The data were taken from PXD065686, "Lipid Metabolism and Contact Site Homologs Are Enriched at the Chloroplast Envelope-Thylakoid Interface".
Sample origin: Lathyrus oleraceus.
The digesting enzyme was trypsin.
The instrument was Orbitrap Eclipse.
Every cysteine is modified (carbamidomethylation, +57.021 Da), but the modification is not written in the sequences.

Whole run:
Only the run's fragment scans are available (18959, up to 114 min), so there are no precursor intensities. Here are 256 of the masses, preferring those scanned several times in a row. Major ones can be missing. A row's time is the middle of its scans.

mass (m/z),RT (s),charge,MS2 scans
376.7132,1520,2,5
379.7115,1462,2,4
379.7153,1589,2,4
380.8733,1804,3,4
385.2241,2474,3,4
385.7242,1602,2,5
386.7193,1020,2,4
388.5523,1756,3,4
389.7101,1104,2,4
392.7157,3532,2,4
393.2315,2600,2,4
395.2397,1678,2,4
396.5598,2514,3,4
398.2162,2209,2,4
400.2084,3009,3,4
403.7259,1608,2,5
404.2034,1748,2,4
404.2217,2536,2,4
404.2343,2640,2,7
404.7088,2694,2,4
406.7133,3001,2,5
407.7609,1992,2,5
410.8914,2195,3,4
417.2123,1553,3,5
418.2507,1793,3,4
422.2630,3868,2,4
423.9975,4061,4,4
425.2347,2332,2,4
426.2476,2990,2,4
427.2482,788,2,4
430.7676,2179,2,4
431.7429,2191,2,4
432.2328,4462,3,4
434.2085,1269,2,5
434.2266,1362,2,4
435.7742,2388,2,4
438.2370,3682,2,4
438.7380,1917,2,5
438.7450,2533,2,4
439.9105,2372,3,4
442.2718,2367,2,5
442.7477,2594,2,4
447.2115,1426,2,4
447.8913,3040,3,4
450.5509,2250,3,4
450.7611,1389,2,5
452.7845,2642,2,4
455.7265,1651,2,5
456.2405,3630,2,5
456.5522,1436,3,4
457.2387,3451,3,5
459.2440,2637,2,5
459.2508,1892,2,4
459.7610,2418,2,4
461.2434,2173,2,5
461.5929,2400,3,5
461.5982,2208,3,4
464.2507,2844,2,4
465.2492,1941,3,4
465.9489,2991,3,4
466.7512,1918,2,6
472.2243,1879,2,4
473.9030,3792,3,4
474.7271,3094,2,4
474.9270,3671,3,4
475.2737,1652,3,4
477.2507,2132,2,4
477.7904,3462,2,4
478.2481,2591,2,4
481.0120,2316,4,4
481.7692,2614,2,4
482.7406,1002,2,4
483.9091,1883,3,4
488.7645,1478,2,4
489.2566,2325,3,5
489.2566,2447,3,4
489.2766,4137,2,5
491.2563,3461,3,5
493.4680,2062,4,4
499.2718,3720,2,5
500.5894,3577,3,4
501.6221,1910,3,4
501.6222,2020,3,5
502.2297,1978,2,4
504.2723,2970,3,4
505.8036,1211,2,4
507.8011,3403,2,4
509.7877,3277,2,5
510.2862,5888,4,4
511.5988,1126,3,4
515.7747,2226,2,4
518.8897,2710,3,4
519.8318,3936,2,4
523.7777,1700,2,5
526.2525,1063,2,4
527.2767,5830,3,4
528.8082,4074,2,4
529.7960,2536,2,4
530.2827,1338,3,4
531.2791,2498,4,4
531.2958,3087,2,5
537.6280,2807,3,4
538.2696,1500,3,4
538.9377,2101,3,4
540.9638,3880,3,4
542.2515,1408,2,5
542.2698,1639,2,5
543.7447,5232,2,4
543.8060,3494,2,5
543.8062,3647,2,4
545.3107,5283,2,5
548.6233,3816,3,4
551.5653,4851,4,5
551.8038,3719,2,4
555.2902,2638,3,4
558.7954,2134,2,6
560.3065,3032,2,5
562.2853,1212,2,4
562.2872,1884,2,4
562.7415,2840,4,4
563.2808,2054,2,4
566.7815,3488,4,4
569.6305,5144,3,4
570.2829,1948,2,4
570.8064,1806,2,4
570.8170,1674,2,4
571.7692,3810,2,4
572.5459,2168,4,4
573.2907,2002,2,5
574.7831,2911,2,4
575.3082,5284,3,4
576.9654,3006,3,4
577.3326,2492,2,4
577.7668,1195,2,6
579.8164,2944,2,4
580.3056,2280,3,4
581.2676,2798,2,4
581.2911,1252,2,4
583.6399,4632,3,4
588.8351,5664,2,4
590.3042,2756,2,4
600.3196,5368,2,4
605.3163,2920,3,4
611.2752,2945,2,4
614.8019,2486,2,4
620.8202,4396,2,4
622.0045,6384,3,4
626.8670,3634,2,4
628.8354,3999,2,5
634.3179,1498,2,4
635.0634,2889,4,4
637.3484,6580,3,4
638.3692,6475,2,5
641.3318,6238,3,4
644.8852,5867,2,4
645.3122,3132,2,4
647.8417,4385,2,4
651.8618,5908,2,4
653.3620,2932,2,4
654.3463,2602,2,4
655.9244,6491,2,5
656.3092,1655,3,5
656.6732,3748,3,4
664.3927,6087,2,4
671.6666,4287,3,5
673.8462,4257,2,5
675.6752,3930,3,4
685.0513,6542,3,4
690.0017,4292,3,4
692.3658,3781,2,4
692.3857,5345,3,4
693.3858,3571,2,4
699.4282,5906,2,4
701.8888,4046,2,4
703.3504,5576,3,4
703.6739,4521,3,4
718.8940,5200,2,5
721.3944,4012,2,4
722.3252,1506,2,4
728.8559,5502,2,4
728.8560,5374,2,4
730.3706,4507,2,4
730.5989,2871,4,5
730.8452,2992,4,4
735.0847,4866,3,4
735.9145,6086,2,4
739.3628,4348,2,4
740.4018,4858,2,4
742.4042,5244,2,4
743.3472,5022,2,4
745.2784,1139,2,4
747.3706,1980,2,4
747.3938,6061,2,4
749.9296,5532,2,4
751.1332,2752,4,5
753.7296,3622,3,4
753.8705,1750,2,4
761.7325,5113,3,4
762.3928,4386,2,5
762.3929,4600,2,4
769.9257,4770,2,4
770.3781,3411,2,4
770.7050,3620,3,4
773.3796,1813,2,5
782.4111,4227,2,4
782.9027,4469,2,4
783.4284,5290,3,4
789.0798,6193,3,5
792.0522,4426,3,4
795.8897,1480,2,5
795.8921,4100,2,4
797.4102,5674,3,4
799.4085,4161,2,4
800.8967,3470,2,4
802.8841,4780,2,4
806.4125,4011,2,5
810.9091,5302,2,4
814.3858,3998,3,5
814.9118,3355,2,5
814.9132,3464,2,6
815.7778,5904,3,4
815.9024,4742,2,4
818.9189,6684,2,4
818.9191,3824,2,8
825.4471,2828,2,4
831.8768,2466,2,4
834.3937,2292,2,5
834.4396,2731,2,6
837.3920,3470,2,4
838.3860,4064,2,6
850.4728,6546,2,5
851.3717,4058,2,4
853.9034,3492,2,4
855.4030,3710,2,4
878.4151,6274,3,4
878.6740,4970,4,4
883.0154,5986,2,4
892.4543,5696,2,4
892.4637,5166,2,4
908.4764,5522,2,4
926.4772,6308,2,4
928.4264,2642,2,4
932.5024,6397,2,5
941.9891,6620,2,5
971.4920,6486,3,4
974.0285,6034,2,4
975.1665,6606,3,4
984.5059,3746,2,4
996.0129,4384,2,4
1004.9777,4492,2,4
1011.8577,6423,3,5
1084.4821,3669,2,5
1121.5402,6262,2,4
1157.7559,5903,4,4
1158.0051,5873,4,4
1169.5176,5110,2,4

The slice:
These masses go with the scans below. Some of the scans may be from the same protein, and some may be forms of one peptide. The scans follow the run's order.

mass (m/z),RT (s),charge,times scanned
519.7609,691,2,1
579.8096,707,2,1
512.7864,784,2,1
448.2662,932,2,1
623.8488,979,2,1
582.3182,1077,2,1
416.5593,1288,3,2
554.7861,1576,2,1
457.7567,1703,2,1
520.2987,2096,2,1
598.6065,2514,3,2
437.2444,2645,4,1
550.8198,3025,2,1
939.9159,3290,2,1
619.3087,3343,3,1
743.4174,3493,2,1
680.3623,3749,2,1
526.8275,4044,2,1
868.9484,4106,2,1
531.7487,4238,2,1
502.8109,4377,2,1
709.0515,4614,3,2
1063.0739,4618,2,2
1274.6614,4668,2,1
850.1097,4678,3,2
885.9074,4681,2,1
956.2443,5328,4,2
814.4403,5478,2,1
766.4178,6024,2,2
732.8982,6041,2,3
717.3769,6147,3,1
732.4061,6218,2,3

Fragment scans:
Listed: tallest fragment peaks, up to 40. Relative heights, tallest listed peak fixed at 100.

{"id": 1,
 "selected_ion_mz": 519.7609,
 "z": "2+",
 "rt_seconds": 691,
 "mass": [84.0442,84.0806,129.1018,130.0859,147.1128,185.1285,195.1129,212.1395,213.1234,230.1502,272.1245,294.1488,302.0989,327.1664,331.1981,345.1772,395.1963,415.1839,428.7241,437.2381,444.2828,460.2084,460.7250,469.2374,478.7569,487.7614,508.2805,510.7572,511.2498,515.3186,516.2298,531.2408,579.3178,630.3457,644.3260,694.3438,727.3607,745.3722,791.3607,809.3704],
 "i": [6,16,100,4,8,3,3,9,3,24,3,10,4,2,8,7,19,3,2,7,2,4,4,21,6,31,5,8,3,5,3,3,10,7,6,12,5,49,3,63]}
Match: TKDDAITM(+15.99)K, 99%
Peak identities: 147.11 y1, 294.15 y2, 395.20 y3, 508.28 y4, 579.32 y5, 694.34 y6, 809.37 y7, 469.24 y8^2, 230.15 b2, 345.18 b3, 460.21 b4, 531.24 b5, 644.33 b6, 745.37 b7, 129.10 y1-H2O, 130.09 y1-NH3, 331.20 y3-CH4SO, 444.28 y4-CH4SO, 515.32 y5-CH4SO, 630.35 y6-CH4SO, 791.36 y7-H2O, 437.24 y8-CH4SO^2, 460.73 y8-NH3^2, 212.14 b2-H2O, 213.12 b2-NH3, 327.17 b3-H2O, 727.36 b7-H2O, 487.76 parent-CH4SO^2, 510.76 parent-H2O^2, 511.25 parent-NH3^2, 185.13 internal AI, 302.10 internal DDA, 415.18 internal DDAI, 84.08 imm. K-NH3

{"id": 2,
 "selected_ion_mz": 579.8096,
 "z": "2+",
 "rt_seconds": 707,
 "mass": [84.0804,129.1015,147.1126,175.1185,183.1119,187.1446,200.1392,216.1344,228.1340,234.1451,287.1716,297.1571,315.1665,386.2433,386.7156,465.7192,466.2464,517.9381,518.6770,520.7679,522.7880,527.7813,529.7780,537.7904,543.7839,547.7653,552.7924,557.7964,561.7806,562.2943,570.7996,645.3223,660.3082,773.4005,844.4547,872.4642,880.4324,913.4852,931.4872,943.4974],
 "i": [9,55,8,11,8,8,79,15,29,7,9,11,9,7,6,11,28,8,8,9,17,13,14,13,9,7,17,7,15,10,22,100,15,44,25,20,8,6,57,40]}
Match: NLSAKPGEQSK, 99%
Peak identities: 147.11 y1, 234.15 y2, 645.32 y6, 844.45 y8, 931.49 y9, 466.25 y9^2, 522.79 y10^2, 228.13 b2, 315.17 b3, 129.10 y1-H2O, 216.13 y2-H2O, 913.49 y9-H2O, 297.16 b3-H2O, 200.14 a2, 287.17 a3, 570.80 parent-H2O^2, 84.08 imm. K-NH3

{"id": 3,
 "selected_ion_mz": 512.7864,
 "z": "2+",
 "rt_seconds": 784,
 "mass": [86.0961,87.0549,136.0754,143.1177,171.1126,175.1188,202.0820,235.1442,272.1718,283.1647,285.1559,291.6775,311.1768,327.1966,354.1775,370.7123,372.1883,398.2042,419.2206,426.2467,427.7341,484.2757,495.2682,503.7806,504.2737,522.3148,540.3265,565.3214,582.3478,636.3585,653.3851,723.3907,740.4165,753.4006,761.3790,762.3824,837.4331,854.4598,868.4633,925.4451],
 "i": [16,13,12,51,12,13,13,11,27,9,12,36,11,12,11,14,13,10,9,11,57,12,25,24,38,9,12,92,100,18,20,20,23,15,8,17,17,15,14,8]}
Match: GLNSAPGRPR, 99%
Peak identities: 175.12 y1, 272.17 y2, 582.35 y5, 291.68 y5^2, 653.39 y6, 327.20 y6^2, 740.42 y7, 370.71 y7^2, 854.46 y8, 427.73 y8^2, 484.28 y9^2, 171.11 b2, 285.16 b3, 372.19 b4, 753.40 b8, 565.32 y5-NH3, 283.16 y5-NH3^2, 636.36 y6-NH3, 723.39 y7-NH3, 837.43 y8-NH3, 419.22 y8-NH3^2, 354.18 b4-H2O, 143.12 a2, 503.78 parent-H2O^2, 504.27 parent-NH3^2, 202.08 internal NS, 86.10 imm. L/I, 87.05 imm. N

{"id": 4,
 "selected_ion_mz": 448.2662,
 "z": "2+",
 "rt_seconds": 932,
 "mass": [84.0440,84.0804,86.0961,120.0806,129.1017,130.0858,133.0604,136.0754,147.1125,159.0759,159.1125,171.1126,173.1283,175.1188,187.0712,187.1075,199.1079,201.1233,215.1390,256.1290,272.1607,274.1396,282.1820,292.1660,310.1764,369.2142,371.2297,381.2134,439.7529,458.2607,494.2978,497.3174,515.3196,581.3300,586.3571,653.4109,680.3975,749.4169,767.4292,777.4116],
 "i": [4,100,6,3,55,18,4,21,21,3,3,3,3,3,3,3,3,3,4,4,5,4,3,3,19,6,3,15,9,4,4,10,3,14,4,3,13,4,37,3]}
Match: KSVSIAYK, 99%
Peak identities: 147.11 y1, 310.18 y2, 381.21 y3, 494.30 y4, 581.33 y5, 680.40 y6, 767.43 y7, 515.32 b5, 586.36 b6, 749.42 b7, 129.10 y1-H2O, 130.09 y1-NH3, 292.17 y2-H2O, 199.11 b2-NH3, 439.75 parent-NH3^2, 159.11 internal SV-CO, 173.13 internal SI-CO, 187.11 internal SV, 201.12 internal SI, 256.13 internal SVS-H2O, 272.16 internal SIA, 274.14 internal SVS, 371.23 internal VSIA, 84.08 imm. K-NH3, 86.10 imm. L/I, 136.08 imm. Y

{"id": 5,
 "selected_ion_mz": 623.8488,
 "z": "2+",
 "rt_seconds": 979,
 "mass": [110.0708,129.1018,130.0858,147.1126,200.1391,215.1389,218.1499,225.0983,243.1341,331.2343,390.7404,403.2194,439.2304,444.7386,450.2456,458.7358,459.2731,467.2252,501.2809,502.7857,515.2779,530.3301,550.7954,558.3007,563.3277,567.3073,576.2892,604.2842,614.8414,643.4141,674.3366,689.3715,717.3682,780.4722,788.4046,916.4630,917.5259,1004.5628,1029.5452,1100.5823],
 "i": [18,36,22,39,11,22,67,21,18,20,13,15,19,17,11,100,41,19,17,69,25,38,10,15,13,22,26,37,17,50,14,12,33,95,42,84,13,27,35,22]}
Match: LESHHLAQIAK, 99%
Peak identities: 147.11 y1, 218.15 y2, 331.23 y3, 530.33 y5, 643.41 y6, 780.47 y7, 390.74 y7^2, 917.53 y8, 459.27 y8^2, 1004.56 y9, 502.79 y9^2, 567.31 y10^2, 243.13 b2, 467.23 b4, 604.28 b5, 717.37 b6, 788.40 b7, 916.46 b8, 458.74 b8^2, 1029.55 b9, 515.28 b9^2, 1100.58 b10, 550.80 b10^2, 129.10 y1-H2O, 130.09 y1-NH3, 200.14 y2-H2O, 558.30 y10-H2O^2, 215.14 a2, 439.23 a4, 576.29 a5, 689.37 a6, 614.84 parent-H2O^2, 225.10 internal SH, 450.25 internal HLAQ, 110.07 imm. H

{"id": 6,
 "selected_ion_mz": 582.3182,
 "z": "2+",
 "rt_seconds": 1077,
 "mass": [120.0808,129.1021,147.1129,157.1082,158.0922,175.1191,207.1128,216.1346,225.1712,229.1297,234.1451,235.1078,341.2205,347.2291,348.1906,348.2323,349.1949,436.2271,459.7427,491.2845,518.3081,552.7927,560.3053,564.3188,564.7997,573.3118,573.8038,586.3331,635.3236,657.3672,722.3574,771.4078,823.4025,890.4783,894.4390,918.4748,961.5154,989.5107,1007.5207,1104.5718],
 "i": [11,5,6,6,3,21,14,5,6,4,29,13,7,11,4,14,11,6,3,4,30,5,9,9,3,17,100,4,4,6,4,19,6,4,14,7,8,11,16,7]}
Match: RLATSGANFAR, 99%
Peak identities: 175.12 y1, 635.32 y6, 722.36 y7, 823.40 y8, 894.44 y9, 1007.52 y10, 586.33 b6, 657.37 b7, 771.41 b8, 918.47 b9, 459.74 b9^2, 989.51 b10, 157.11 y1-H2O, 158.09 y1-NH3, 229.13 y2-NH3, 890.48 a9, 961.52 a10, 573.31 parent-H2O^2, 573.80 parent-NH3^2, 120.08 imm. F

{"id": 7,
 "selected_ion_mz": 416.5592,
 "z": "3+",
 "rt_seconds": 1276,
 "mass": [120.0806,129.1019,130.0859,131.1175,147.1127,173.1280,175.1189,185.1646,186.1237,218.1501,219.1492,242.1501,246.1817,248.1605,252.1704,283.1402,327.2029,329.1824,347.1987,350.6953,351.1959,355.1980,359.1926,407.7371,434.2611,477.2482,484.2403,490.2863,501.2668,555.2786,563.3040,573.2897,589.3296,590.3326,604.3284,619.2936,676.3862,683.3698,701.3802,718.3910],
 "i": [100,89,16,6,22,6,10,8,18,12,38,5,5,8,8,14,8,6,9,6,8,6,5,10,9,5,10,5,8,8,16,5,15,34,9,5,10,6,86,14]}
Match: no peptide assigned

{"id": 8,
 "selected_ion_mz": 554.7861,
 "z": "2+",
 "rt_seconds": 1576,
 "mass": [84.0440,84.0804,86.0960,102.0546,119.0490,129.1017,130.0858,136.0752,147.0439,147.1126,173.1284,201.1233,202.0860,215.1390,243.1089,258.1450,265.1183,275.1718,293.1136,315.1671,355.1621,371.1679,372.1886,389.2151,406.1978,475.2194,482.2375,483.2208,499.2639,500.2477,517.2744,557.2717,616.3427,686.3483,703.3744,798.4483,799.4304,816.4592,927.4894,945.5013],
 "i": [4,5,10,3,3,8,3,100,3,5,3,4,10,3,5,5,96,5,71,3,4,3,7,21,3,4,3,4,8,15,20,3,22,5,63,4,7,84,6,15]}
Match: YELSVQNQK, 99%
Peak identities: 147.11 y1, 275.17 y2, 389.22 y3, 517.27 y4, 616.34 y5, 703.37 y6, 816.46 y7, 945.50 y8, 293.11 b2, 406.20 b3, 129.10 y1-H2O, 130.09 y1-NH3, 258.15 y2-NH3, 372.19 y3-NH3, 499.26 y4-H2O, 500.25 y4-NH3, 686.35 y6-NH3, 798.45 y7-H2O, 799.43 y7-NH3, 927.49 y8-H2O, 475.22 b4-H2O, 265.12 a2, 173.13 internal LS-CO, 201.12 internal LS, 243.11 internal QN, 315.17 internal SVQ, 371.17 internal QNQ, 84.04 imm. E-H2O, 84.08 imm. K-NH3, 86.10 imm. L/I, 102.05 imm. E, 136.08 imm. Y

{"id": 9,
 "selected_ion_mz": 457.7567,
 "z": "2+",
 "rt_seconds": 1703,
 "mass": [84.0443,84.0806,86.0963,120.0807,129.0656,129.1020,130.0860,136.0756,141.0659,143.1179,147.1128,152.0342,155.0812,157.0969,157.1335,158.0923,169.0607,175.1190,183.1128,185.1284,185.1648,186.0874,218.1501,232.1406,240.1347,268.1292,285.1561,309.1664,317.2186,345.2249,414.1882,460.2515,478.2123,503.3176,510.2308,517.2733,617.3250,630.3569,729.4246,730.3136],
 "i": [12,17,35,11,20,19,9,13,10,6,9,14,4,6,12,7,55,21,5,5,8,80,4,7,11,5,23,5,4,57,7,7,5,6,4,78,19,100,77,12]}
Match: GQVLGDGIR, 99%
Peak identities: 175.12 y1, 345.22 y3, 460.25 y4, 517.27 y5, 630.36 y6, 729.42 y7, 186.09 b2, 285.16 b3, 169.06 b2-NH3, 268.13 b3-NH3, 158.09 a2, 84.04 imm. Q-NH3, 86.10 imm. L/I

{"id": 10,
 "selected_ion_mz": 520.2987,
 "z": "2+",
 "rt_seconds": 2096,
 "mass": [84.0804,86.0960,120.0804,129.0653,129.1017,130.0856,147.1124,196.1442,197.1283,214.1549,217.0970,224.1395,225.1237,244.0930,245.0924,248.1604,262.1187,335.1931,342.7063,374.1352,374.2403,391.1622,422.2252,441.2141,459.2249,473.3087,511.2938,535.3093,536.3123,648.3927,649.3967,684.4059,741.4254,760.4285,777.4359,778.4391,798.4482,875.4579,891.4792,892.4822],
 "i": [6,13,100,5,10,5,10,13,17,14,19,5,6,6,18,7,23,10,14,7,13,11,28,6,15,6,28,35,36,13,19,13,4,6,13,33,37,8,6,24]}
Match: QIGGPNVGGLK, 99%
Peak identities: 147.11 y1, 374.24 y4, 473.31 y5, 684.41 y7, 342.71 y7^2, 741.43 y8, 798.45 y9, 129.10 y1-H2O, 130.09 y1-NH3, 224.14 b2-H2O, 225.12 b2-NH3, 214.15 a2, 511.29 parent-H2O^2, 84.08 imm. K-NH3, 86.10 imm. L/I
Looks chimeric with: FNEIISSTK, charge 2, m/z 519.78; its peaks: 248.16 y2, 262.12 b2, 335.19 y3, 391.16 b3, 422.23 y4, 535.31 y5, 648.39 y6, 777.44 y7, 891.48 y8

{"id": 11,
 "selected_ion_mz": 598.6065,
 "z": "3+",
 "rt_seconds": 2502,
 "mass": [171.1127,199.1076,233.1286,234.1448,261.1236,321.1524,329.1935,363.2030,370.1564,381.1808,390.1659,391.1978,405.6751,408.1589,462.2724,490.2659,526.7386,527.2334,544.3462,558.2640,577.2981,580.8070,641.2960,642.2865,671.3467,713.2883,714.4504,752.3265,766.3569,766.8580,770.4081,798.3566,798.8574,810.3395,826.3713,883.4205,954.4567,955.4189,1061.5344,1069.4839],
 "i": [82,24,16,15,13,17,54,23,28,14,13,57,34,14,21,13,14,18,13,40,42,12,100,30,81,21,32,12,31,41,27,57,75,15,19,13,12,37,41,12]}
Match: TPPYEHDALEPYM(+15.99)SK, 99%
Peak identities: 234.14 y2, 381.18 y3, 641.30 y5, 321.15 y5^2, 883.42 y7, 954.46 y8, 1069.48 y9, 798.36 y13^2, 199.11 b2, 577.30 y5-CH4SO, 752.33 y6-H2O, 526.74 y9-NH3^2, 766.36 y13-CH4SO^2, 171.11 a2, 390.17 internal PYE, 408.16 internal PYM(+15.99), 713.29 internal PYEHDA, 766.86 y13-CH4SO^2 iso1, 798.86 y13^2 iso1

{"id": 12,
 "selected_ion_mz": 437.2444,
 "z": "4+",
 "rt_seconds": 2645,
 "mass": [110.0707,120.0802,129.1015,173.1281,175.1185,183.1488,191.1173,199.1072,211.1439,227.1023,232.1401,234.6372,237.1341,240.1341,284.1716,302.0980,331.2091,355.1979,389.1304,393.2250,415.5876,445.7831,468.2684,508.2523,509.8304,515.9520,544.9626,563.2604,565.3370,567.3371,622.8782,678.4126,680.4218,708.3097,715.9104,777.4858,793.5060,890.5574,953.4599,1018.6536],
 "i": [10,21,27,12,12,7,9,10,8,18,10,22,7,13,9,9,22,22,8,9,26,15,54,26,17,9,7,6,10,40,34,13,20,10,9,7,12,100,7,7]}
Match: LSN(+0.98)GEPEKPLIVHVGR, 95%
Peak identities: 175.12 y1, 232.14 y2, 331.21 y3, 468.27 y4, 234.64 y4^2, 567.34 y5, 284.17 y5^2, 680.42 y6, 793.51 y7, 890.56 y8, 445.78 y8^2, 1018.65 y9, 509.83 y9^2, 622.88 y11^2, 415.59 y11^3, 715.91 y13^2, 515.95 y14^3, 544.96 y15^3, 953.46 b9, 173.13 a2, 183.15 internal PL-CO, 199.11 internal EP-CO, 211.14 internal PL, 227.10 internal EP, 237.13 internal VH, 302.10 internal N(+0.98)GE, 355.20 internal PEK, 389.13 internal SN(+0.98)GE, 393.23 internal VHVG, 565.34 internal PEKPL, 110.07 imm. H

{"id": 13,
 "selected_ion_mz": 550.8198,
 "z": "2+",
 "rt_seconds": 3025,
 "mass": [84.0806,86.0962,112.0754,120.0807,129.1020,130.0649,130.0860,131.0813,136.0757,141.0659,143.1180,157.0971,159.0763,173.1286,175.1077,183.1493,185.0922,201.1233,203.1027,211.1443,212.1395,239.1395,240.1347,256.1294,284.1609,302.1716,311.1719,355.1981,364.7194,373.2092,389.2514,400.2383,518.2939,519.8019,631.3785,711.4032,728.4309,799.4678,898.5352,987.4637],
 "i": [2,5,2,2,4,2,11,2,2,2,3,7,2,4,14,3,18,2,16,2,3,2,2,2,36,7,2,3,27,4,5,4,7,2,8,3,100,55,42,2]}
Match: TTVAPLETIR, 99%
Peak identities: 389.25 y3, 518.29 y4, 631.38 y5, 728.43 y6, 364.72 y6^2, 799.47 y7, 400.24 y7^2, 898.54 y8, 203.10 b2, 302.17 b3, 373.21 b4, 711.40 y6-NH3, 185.09 b2-H2O, 284.16 b3-H2O, 355.20 b4-H2O, 175.11 a2, 173.13 internal TV-CO, 183.15 internal PL-CO, 201.12 internal TV, 211.14 internal PL, 86.10 imm. L/I

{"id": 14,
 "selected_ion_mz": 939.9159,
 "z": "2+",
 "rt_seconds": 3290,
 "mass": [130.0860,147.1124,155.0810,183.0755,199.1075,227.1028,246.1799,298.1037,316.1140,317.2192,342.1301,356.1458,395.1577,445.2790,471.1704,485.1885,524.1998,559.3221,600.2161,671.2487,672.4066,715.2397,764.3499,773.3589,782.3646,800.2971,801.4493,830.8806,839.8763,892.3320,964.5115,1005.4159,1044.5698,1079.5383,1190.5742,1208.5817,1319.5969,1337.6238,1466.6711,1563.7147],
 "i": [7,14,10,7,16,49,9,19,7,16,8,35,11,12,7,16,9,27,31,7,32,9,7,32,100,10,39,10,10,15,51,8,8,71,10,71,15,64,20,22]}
Match: EADPEEEDYELNQAVK, 99%
Peak identities: 147.11 y1, 246.18 y2, 317.22 y3, 445.28 y4, 559.32 y5, 672.41 y6, 801.45 y7, 964.51 y8, 1079.54 y9, 1208.58 y10, 1337.62 y11, 1466.67 y12, 1563.71 y13, 782.36 y13^2, 839.88 y14^2, 316.11 b3, 671.25 b6, 800.30 b7, 130.09 y1-NH3, 1190.57 y10-H2O, 773.36 y13-H2O^2, 830.88 y14-H2O^2, 183.08 b2-H2O, 298.10 b3-H2O, 395.16 b4-H2O, 524.20 b5-H2O, 199.11 internal PE-CO, 227.10 internal PE, 342.13 internal DPE, 356.15 internal PEE, 471.17 internal DPEE, 485.19 internal PEEE, 600.22 internal PEEED

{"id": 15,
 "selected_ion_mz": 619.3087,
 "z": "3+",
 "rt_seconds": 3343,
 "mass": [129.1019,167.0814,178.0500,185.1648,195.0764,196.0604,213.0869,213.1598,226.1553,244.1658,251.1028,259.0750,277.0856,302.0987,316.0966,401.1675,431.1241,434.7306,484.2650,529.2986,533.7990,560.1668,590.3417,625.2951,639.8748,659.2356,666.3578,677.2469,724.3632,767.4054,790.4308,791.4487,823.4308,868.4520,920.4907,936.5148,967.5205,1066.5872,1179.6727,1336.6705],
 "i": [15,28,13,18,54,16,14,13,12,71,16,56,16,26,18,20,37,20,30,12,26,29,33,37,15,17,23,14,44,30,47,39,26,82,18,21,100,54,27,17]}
Match: EM(+15.99)GDEVLVVTTHEGVPK, 99%
Peak identities: 244.17 y2, 529.30 y5, 666.36 y6, 767.41 y7, 868.45 y8, 434.73 y8^2, 967.52 y9, 484.27 y9^2, 1066.59 y10, 533.80 y10^2, 1179.67 y11, 590.34 y11^2, 639.87 y12^2, 277.09 b2, 677.25 b6, 129.10 y1-H2O, 226.16 y2-H2O, 213.09 b2-CH4SO, 259.08 b2-H2O, 316.10 b3-H2O, 431.12 b4-H2O, 560.17 b5-H2O, 659.24 b6-H2O, 185.16 internal VL-CO, 213.16 internal VL, 302.10 internal GDE, 401.17 internal GDEV

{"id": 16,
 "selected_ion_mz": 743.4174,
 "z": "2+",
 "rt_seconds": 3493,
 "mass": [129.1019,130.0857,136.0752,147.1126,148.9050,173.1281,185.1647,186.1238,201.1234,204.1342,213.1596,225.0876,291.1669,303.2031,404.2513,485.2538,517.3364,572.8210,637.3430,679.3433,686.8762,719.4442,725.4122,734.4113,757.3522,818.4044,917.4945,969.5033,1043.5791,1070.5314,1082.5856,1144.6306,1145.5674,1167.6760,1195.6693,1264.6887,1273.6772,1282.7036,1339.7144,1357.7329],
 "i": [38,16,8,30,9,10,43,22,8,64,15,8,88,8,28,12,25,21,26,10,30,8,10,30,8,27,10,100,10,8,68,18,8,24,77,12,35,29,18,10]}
Match: IVENLREDILSGK, 99%
Peak identities: 147.11 y1, 204.13 y2, 291.17 y3, 404.25 y4, 517.34 y5, 1144.63 y10, 572.82 y10^2, 1273.68 y11, 637.34 y11^2, 686.88 y12^2, 213.16 b2, 969.50 b8, 485.25 b8^2, 1082.59 b9, 1195.67 b10, 1282.70 b11, 1339.71 b12, 129.10 y1-H2O, 130.09 y1-NH3, 186.12 y2-H2O, 1264.69 b11-H2O, 185.16 a2, 1167.68 a10, 734.41 parent-H2O^2, 173.13 internal LS-CO, 201.12 internal LS

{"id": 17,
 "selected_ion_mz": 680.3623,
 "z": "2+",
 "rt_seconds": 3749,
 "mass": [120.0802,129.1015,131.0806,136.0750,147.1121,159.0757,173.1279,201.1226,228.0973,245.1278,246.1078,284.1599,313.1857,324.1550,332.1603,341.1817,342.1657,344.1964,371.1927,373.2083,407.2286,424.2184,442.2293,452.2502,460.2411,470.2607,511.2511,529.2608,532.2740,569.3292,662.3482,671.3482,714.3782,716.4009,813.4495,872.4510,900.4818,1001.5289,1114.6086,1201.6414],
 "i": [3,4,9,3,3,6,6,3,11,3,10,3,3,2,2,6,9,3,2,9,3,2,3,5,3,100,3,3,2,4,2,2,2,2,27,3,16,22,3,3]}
Match: SASLTSPFVPPEK, 99%
Peak identities: 147.11 y1, 373.21 y3, 470.26 y4, 569.33 y5, 716.40 y6, 813.45 y7, 407.23 y7^2, 900.48 y8, 1001.53 y9, 1114.61 y10, 1201.64 y11, 159.08 b2, 246.11 b3, 460.24 b5, 129.10 y1-H2O, 452.25 y4-H2O, 228.10 b3-H2O, 341.18 b4-H2O, 442.23 b5-H2O, 529.26 b6-H2O, 872.45 b9-H2O, 131.08 a2, 671.35 parent-H2O^2, 173.13 internal SL-CO, 201.12 internal SL, 245.13 internal PF, 324.16 internal PPE, 332.16 internal SPF, 344.20 internal PFV, 120.08 imm. F

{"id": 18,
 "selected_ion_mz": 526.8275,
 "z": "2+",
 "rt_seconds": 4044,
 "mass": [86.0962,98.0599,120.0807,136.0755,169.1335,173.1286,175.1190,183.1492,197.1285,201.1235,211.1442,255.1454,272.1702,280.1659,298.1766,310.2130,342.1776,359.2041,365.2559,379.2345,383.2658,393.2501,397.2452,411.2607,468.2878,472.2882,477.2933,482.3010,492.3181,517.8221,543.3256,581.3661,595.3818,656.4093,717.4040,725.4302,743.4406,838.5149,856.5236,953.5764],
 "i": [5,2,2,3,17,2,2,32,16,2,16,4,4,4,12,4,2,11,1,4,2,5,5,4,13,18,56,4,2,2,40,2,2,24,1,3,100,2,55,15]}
Match: VPLSLALSPR, 99%
Peak identities: 175.12 y1, 272.17 y2, 359.20 y3, 472.29 y4, 543.33 y5, 656.41 y6, 743.44 y7, 856.52 y8, 953.58 y9, 477.29 y9^2, 197.13 b2, 310.21 b3, 397.25 b4, 581.37 b6, 255.15 y2-NH3, 342.18 y3-NH3, 725.43 y7-H2O, 838.51 y8-H2O, 468.29 y9-H2O^2, 379.23 b4-H2O, 492.32 b5-H2O, 169.13 a2, 517.82 parent-H2O^2, 173.13 internal LS-CO, 183.15 internal PL-CO, 201.12 internal LS, 211.14 internal PL, 280.17 internal PLS-H2O, 298.18 internal PLS, 411.26 internal PLSL, 482.30 internal PLSLA, 595.38 internal PLSLAL, 86.10 imm. L/I

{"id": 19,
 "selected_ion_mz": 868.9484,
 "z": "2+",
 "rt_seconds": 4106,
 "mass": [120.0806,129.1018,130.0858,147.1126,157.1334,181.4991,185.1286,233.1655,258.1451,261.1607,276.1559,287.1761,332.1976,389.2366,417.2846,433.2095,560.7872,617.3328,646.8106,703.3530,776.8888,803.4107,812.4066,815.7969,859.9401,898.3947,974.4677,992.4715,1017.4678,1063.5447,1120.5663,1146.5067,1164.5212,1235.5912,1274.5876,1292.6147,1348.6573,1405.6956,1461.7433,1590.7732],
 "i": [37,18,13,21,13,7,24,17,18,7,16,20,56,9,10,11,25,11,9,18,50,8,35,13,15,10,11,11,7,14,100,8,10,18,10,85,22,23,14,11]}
Match: IAFIGDGPYREELEK, 99%
Peak identities: 147.11 y1, 276.16 y2, 389.24 y3, 1063.54 y8, 1120.57 y9, 560.79 y9^2, 1235.59 y10, 1292.61 y11, 646.81 y11^2, 1405.70 y12, 703.35 y12^2, 776.89 y13^2, 812.41 y14^2, 185.13 b2, 332.20 b3, 617.33 b6, 1348.66 b12, 1461.74 b13, 1590.77 b14, 129.10 y1-H2O, 130.09 y1-NH3, 258.15 y2-H2O, 157.13 a2, 859.94 parent-H2O^2, 233.17 internal FI-CO, 261.16 internal FI, 433.21 internal FIGD, 120.08 imm. F

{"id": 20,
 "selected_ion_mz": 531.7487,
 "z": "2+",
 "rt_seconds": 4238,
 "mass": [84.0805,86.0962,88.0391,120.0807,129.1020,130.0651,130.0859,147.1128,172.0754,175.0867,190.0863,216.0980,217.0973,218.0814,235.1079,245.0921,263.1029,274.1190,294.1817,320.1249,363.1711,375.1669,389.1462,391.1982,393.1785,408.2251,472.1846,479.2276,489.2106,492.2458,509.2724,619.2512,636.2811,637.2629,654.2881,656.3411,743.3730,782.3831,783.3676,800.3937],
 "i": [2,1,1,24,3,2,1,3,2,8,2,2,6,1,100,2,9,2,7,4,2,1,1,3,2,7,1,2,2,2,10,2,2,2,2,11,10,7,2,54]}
Match: DFGSFTNFK, 99%
Peak identities: 147.11 y1, 294.18 y2, 408.23 y3, 509.27 y4, 656.34 y5, 743.37 y6, 800.39 y7, 263.10 b2, 320.12 b3, 129.10 y1-H2O, 130.09 y1-NH3, 391.20 y3-NH3, 492.25 y4-NH3, 782.38 y7-H2O, 783.37 y7-NH3, 245.09 b2-H2O, 389.15 b4-H2O, 637.26 b6-H2O, 88.04 a1, 235.11 a2, 216.10 internal TN, 393.18 internal GSFT, 84.08 imm. K-NH3, 120.08 imm. F

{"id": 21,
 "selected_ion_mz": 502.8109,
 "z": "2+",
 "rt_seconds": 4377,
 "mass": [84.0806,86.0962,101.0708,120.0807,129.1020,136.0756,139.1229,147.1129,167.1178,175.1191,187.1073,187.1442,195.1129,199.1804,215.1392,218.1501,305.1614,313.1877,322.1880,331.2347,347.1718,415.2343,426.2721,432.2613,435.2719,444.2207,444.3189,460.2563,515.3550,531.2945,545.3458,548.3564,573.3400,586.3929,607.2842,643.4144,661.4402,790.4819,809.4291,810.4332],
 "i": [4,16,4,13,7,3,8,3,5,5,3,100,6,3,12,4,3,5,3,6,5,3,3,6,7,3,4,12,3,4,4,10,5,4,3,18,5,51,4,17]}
Match: TIFGAALIAK, 99%
Peak identities: 147.11 y1, 218.15 y2, 331.23 y3, 444.32 y4, 515.36 y5, 586.39 y6, 643.41 y7, 790.48 y8, 215.14 b2, 129.10 y1-H2O, 187.14 a2, 313.19 internal GAAL, 347.17 internal FGAA, 84.08 imm. K-NH3, 86.10 imm. L/I, 120.08 imm. F

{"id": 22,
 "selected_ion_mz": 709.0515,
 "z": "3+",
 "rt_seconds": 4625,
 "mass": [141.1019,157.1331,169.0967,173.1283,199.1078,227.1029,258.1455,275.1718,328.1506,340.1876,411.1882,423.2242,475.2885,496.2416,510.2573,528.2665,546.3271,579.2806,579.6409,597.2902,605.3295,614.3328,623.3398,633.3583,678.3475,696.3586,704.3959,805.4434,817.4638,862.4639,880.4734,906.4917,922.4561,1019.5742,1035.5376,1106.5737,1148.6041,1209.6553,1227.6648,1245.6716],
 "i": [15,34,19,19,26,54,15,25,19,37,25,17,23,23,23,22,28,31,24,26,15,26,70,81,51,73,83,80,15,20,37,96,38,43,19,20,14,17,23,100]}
Match: no reliable match

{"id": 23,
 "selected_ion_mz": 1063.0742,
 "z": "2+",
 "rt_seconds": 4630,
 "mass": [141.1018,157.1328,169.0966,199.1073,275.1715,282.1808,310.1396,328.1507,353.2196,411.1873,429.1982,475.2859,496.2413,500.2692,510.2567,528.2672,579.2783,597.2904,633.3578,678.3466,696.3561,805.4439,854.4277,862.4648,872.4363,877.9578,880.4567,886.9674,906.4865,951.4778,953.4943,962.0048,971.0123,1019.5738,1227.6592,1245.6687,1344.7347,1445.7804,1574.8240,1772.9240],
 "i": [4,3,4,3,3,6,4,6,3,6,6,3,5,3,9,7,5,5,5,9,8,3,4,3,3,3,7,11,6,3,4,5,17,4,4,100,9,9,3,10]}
Match: no reliable match

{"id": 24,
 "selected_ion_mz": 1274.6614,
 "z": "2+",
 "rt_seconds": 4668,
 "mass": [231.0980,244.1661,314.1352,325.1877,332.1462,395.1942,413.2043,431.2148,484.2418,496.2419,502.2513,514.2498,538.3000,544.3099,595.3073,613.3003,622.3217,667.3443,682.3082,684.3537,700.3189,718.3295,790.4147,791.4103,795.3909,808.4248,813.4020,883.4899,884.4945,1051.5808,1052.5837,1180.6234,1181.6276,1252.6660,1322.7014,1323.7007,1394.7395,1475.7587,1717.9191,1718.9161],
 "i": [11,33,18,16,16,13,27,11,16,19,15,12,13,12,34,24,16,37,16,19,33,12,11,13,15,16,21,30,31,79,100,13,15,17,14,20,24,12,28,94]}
Match: TETVAESIPVQAAAEPAPEINSVPK, 99%
Peak identities: 244.17 y2, 544.31 y5, 883.49 y8, 1051.58 y10, 1180.62 y11, 1322.70 y13, 1717.92 y17, 231.10 b2, 332.15 b3, 431.21 b4, 502.25 b5, 718.33 b7, 314.14 b3-H2O, 413.20 b4-H2O, 484.24 b5-H2O, 700.32 b7-H2O, 813.40 b8-H2O, 325.19 internal PVQ, 395.19 internal EPAP, 538.30 internal PVQAAA, 622.32 internal PAPEIN, 884.49 y8 iso1, 1052.58 y10 iso1, 1181.63 y11 iso1, 1323.70 y13 iso1

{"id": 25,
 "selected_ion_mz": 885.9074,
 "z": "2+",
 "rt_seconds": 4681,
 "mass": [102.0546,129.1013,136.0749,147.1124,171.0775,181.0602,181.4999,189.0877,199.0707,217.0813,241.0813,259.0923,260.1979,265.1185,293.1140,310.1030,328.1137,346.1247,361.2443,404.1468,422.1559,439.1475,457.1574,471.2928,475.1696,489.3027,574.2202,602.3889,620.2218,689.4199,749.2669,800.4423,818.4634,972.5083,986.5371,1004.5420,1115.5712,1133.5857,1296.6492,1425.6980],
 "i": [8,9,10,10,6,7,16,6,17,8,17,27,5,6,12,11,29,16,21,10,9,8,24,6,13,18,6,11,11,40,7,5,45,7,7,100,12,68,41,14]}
Match: ESEEYEWESLQTLK, 99%
Peak identities: 147.11 y1, 260.20 y2, 361.24 y3, 489.30 y4, 602.39 y5, 689.42 y6, 818.46 y7, 1004.54 y8, 1133.59 y9, 1296.65 y10, 1425.70 y11, 217.08 b2, 346.12 b3, 475.17 b4, 129.10 y1-H2O, 471.29 y4-H2O, 986.54 y8-H2O, 1115.57 y9-H2O, 199.07 b2-H2O, 328.11 b3-H2O, 457.16 b4-H2O, 620.22 b5-H2O, 749.27 b6-H2O, 102.05 a1, 189.09 a2, 241.08 internal EE-H2O, 259.09 internal EE, 265.12 internal EY-CO, 293.11 internal EY, 404.15 internal EEY-H2O, 422.16 internal EEY, 136.07 imm. Y

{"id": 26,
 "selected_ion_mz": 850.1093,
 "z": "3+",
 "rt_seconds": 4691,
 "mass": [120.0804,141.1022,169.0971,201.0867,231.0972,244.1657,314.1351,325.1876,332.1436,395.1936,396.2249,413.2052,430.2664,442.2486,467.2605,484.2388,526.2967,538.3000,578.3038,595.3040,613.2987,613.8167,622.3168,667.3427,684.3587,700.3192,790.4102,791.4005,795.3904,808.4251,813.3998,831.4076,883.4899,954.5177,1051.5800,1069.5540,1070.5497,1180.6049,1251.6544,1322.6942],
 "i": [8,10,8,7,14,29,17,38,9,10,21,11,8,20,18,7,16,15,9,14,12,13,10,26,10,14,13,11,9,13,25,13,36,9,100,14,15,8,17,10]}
Same neutral mass as scan 24, in a different charge state and at about the same time. Recurring here: that scan's b2, b3, y2, y8, y10, y11 and y13.
Match: TETVAESIPVQAAAEPAPEINSVPK, 90%
Peak identities: 244.17 y2, 430.27 y4, 883.49 y8, 442.25 y8^2, 954.52 y9, 1051.58 y10, 526.30 y10^2, 1180.60 y11, 1251.65 y12, 1322.69 y13, 231.10 b2, 332.14 b3, 831.41 b8, 314.14 b3-H2O, 413.21 b4-H2O, 484.24 b5-H2O, 700.32 b7-H2O, 813.40 b8-H2O, 141.10 internal PA-CO, 169.10 internal PA, 201.09 internal AE, 325.19 internal PVQ, 395.19 internal EPAP, 396.22 internal PVQA, 467.26 internal PVQAA, 538.30 internal PVQAAA, 622.32 internal PAPEIN

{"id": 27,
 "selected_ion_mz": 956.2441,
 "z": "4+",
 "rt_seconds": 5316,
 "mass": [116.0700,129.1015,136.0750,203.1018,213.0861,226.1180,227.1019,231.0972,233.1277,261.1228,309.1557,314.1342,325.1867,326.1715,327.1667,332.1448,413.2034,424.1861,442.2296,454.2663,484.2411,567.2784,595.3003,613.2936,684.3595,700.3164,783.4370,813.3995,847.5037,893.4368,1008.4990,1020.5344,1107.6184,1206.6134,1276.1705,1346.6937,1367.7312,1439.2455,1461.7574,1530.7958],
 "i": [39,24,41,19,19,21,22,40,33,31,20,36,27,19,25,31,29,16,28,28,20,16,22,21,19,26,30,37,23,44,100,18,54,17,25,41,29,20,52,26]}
Match: TETVAESIPVQPKPLSPYPYYPDLKPPTSPSPTQP, 60% or anything else, 40%
Peak identities: 116.07 y1, 442.23 y4, 1008.50 y10, 1461.76 y14, 231.10 b2, 332.14 b3, 226.12 y2-H2O, 227.10 y2-NH3, 327.17 y3-H2O, 893.44 y9-H2O, 1346.69 y13-H2O, 1439.25 y26-NH3^2, 213.09 b2-H2O, 314.13 b3-H2O, 413.20 b4-H2O, 484.24 b5-H2O, 700.32 b7-H2O, 813.40 b8-H2O, 203.10 a2, 233.13 internal PY-CO, 261.12 internal PY, 325.19 internal PVQ, 326.17 internal PDL, 424.19 internal YPY, 454.27 internal PDLK, 567.28 internal PPTSPS, 136.08 imm. Y

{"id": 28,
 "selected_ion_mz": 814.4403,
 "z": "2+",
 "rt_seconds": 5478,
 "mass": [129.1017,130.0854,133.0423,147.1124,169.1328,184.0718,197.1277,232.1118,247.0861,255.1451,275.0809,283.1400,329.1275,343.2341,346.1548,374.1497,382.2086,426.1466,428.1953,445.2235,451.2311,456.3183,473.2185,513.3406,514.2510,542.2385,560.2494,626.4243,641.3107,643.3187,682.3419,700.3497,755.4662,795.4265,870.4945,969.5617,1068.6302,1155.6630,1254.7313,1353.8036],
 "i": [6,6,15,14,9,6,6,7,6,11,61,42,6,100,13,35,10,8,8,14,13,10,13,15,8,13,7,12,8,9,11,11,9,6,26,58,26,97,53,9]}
Match: GGCVVSVVDELGIPVK, 99%
Peak identities: 147.11 y1, 343.23 y3, 456.32 y4, 513.34 y5, 626.42 y6, 755.47 y7, 870.49 y8, 969.56 y9, 1068.63 y10, 1155.66 y11, 1254.73 y12, 1353.80 y13, 275.08 b3, 374.15 b4, 473.22 b5, 560.25 b6, 129.10 y1-H2O, 130.09 y1-NH3, 542.24 b6-H2O, 641.31 b7-H2O, 247.09 a3, 346.15 a4, 445.22 a5, 169.13 internal PV-CO, 197.13 internal PV, 133.04 imm. C(cam)

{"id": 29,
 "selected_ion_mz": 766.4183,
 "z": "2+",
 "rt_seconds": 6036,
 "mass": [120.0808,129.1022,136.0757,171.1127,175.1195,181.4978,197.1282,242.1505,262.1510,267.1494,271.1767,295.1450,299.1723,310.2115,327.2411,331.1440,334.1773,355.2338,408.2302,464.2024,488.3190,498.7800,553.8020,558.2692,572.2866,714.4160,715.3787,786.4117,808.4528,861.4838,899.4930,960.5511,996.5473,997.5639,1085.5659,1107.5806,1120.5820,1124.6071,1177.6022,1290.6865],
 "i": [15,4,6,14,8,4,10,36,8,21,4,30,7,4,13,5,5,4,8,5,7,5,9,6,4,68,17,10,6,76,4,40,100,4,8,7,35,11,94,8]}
Match: LGALGCVFPELLSR, 99%
Peak identities: 175.12 y1, 262.15 y2, 488.32 y4, 714.42 y6, 861.48 y7, 960.55 y8, 1120.58 y9, 1177.60 y10, 1290.69 y11, 171.11 b2, 242.15 b3, 355.23 b4, 572.29 b6, 327.24 a4, 299.17 internal GALG, 331.14 internal LGC, 120.08 imm. F

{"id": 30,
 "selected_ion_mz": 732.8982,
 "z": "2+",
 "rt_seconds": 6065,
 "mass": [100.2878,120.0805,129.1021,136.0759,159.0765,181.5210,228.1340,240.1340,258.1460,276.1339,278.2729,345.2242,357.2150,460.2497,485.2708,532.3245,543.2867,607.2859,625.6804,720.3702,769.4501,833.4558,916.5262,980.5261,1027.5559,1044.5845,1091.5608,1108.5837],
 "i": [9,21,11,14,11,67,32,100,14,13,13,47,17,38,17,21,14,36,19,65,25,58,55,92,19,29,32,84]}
Match: ASVVQFLLM(+15.99)N(+0.98)GLR, 99%
Peak identities: 345.22 y3, 460.25 y4, 607.29 y5, 720.37 y6, 833.46 y7, 980.53 y8, 1108.58 y9, 159.08 b2, 258.15 b3, 357.22 b4, 485.27 b5, 543.29 y5-CH4SO, 916.53 y8-CH4SO, 1044.58 y9-CH4SO, 1091.56 y9-NH3, 240.13 b3-H2O, 228.13 internal VQ, 276.13 internal QF, 120.08 imm. F

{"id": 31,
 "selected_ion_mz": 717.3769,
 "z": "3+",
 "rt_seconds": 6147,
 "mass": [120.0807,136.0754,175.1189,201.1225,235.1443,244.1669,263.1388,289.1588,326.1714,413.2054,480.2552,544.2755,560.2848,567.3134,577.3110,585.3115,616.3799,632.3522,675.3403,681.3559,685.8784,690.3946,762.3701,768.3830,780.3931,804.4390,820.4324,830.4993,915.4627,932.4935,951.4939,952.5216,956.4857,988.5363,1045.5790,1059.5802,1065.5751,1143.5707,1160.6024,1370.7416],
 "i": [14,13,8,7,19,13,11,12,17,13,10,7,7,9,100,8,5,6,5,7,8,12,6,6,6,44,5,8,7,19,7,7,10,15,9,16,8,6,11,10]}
Match: VYESTLSPLDLQNLPGFTR, 99%
Peak identities: 175.12 y1, 480.26 y4, 577.31 y5, 289.16 y5^2, 690.39 y6, 804.44 y7, 932.49 y8, 1045.58 y9, 1160.60 y10, 1370.74 y12, 685.88 y12^2, 263.14 b2, 560.28 y5-NH3, 915.46 y8-NH3, 1143.57 y10-NH3, 675.34 b6-H2O, 762.37 b7-H2O, 235.14 a2, 201.12 internal LS, 326.17 internal PLD, 413.21 internal SPLD, 567.31 internal PLDLQ, 681.36 internal PLDLQN, 120.08 imm. F, 136.08 imm. Y

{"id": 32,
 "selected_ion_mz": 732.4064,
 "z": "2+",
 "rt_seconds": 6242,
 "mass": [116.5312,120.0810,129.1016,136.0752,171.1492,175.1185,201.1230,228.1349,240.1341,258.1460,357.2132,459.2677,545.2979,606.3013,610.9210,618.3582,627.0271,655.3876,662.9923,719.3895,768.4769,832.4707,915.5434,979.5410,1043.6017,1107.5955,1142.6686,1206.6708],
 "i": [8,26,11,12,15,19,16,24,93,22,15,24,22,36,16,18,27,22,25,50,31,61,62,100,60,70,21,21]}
Relative to scan 30, this peptide measures about 0.98 Da lighter. The peaks in common include that scan's b3 and b4. Shifted by that mass: that scan's y4 to 459.27, y5 to 606.30, y6 to 719.39, y7 to 832.47, y8 to 979.54.
Match: ASVVQFLLM(+15.99)NGLR, 99%
Peak identities: 175.12 y1, 459.27 y4, 606.30 y5, 719.39 y6, 832.47 y7, 979.54 y8, 1107.60 y9, 1206.67 y10, 258.15 b3, 357.21 b4, 655.39 y6-CH4SO, 768.48 y7-CH4SO, 915.54 y8-CH4SO, 1043.60 y9-CH4SO, 1142.67 y10-CH4SO, 240.13 b3-H2O, 228.13 internal VQ, 120.08 imm. F

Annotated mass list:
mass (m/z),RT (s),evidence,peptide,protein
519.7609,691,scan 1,TKDDAITM(+15.99)K,Uncharacterized protein (A0A9D5BIE5)
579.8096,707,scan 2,NLSAKPGEQSK,Adenine nucleotide transporter bt1 (A0A9D4WKY1)
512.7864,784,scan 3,GLNSAPGRPR,peptidylprolyl isomerase (A0A9D4VVT5)
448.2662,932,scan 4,KSVSIAYK,Rhodanese-like domain-containing protein 4 (A0A9D5ARR1)
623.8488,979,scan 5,LESHHLAQIAK,ATPD
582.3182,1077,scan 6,RLATSGANFAR,"Photosystem I reaction center subunit N, chloroplastic (A0A9D4WLL5)"
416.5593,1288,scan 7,unlabelled,-
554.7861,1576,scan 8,YELSVQNQK,K(+) efflux antiporter 3 (A0A9D4VLY1)
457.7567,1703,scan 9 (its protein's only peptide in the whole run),GQVLGDGIR,Dipeptidyl aminopeptidase BIII (A0A9D4WCZ0) (rests on one peptide)
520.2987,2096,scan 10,QIGGPNVGGLK,Rhodanese-like domain-containing protein 4 (A0A9D5ARR1)
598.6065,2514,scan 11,TPPYEHDALEPYM(+15.99)SK,superoxide dismutase (A0A9D4WUN8)
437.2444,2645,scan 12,LSN(+0.98)GEPEKPLIVHVGR,Sulfoquinovosyl transferase sqd2 (A0A9D4VZ11)
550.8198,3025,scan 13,TTVAPLETIR,Adenine nucleotide transporter bt1 (A0A9D4WKY1)
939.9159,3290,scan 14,EADPEEEDYELNQAVK,K(+) efflux antiporter 3 (A0A9D4VLY1)
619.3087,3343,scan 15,EM(+15.99)GDEVLVVTTHEGVPK,Sulfoquinovosyl transferase sqd2 (A0A9D4VZ11)
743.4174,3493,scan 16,IVENLREDILSGK,SRP54-type proteins GTP-binding domain-containing protein (A0A9D5ARC7)
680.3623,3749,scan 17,SASLTSPFVPPEK,mTERF protein (A0A9D5BMN8)
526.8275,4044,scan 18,VPLSLALSPR,Sulfoquinovosyl transferase sqd2 (A0A9D4VZ11)
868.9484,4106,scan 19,IAFIGDGPYREELEK,Sulfoquinovosyl transferase sqd2 (A0A9D4VZ11)
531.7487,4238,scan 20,DFGSFTNFK,superoxide dismutase (A0A9D4WUN8)
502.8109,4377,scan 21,TIFGAALIAK,mTERF protein (A0A9D5BMN8)
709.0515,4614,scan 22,unlabelled,-
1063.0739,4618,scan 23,unlabelled,-
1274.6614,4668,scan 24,TETVAESIPVQAAAEPAPEINSVPK,Rhodanese-like domain-containing protein 4 (A0A9D5ARR1)
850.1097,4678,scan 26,TETVAESIPVQAAAEPAPEINSVPK,Rhodanese-like domain-containing protein 4 (A0A9D5ARR1)
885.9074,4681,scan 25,ESEEYEWESLQTLK,"Protein TIC110, chloroplastic (A0A9D5B4A8)"
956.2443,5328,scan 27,TETVAESIPVQPKPLSPYPYYPDLKPPTSPSPTQP (uncertain),"Rhodanese-like domain-containing protein 4 (A0A9D5ARR1), if the peptide is right"
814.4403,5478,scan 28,GGCVVSVVDELGIPVK,SRP54-type proteins GTP-binding domain-containing protein (A0A9D5ARC7)
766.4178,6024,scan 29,LGALGCVFPELLSR,AB80 (or a close relative)
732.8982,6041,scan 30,ASVVQFLLM(+15.99)N(+0.98)GLR,mTERF protein (A0A9D5BMN8)
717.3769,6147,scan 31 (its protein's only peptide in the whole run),VYESTLSPLDLQNLPGFTR,Cupin type-2 domain-containing protein (A0A9D4XF53) (rests on one peptide)
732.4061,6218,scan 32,ASVVQFLLM(+15.99)NGLR,mTERF protein (A0A9D5BMN8)

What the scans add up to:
- Scans 2 and 13: 2 peptides of Adenine nucleotide transporter bt1 (KIW84_051024, A0A9D4WKY1). These scans cover residues 129-138 and 194-204 of its 395 residues.
- Scans 4, 10, 24 and 26: 3 peptides of Rhodanese-like domain-containing protein 4 (KIW84_045442, A0A9D5ARR1). These scans cover residues 168-178, 180-187 and 433-457 of its 492 residues. Scan 27 may belong here too.
- Scans 8 and 14: 2 peptides of K(+) efflux antiporter 3 (KIW84_072687, A0A9D4VLY1). These scans cover residues 727-735 and 746-761 of its 794 residues.
- Scans 11 and 20: 2 peptides of superoxide dismutase (KIW84_053281, A0A9D4WUN8). These scans cover residues 53-67 and 152-160 of its 262 residues.
- Scans 12, 15, 18 and 19: 4 peptides of Sulfoquinovosyl transferase sqd2 (KIW84_076735, A0A9D4VZ11). These scans cover residues 146-162, 183-192, 313-328 and 350-364 of its 540 residues.
- Scans 16 and 28: 2 peptides of SRP54-type proteins GTP-binding domain-containing protein (KIW84_045153, A0A9D5ARC7). These scans cover residues 118-130 and 327-342 of its 367 residues.
- Scans 17, 21, 30 and 32: 3 peptides of mTERF protein (KIW84_014278, A0A9D5BMN8). These scans cover residues 229-238, 318-330 and 333-345 of its 382 residues.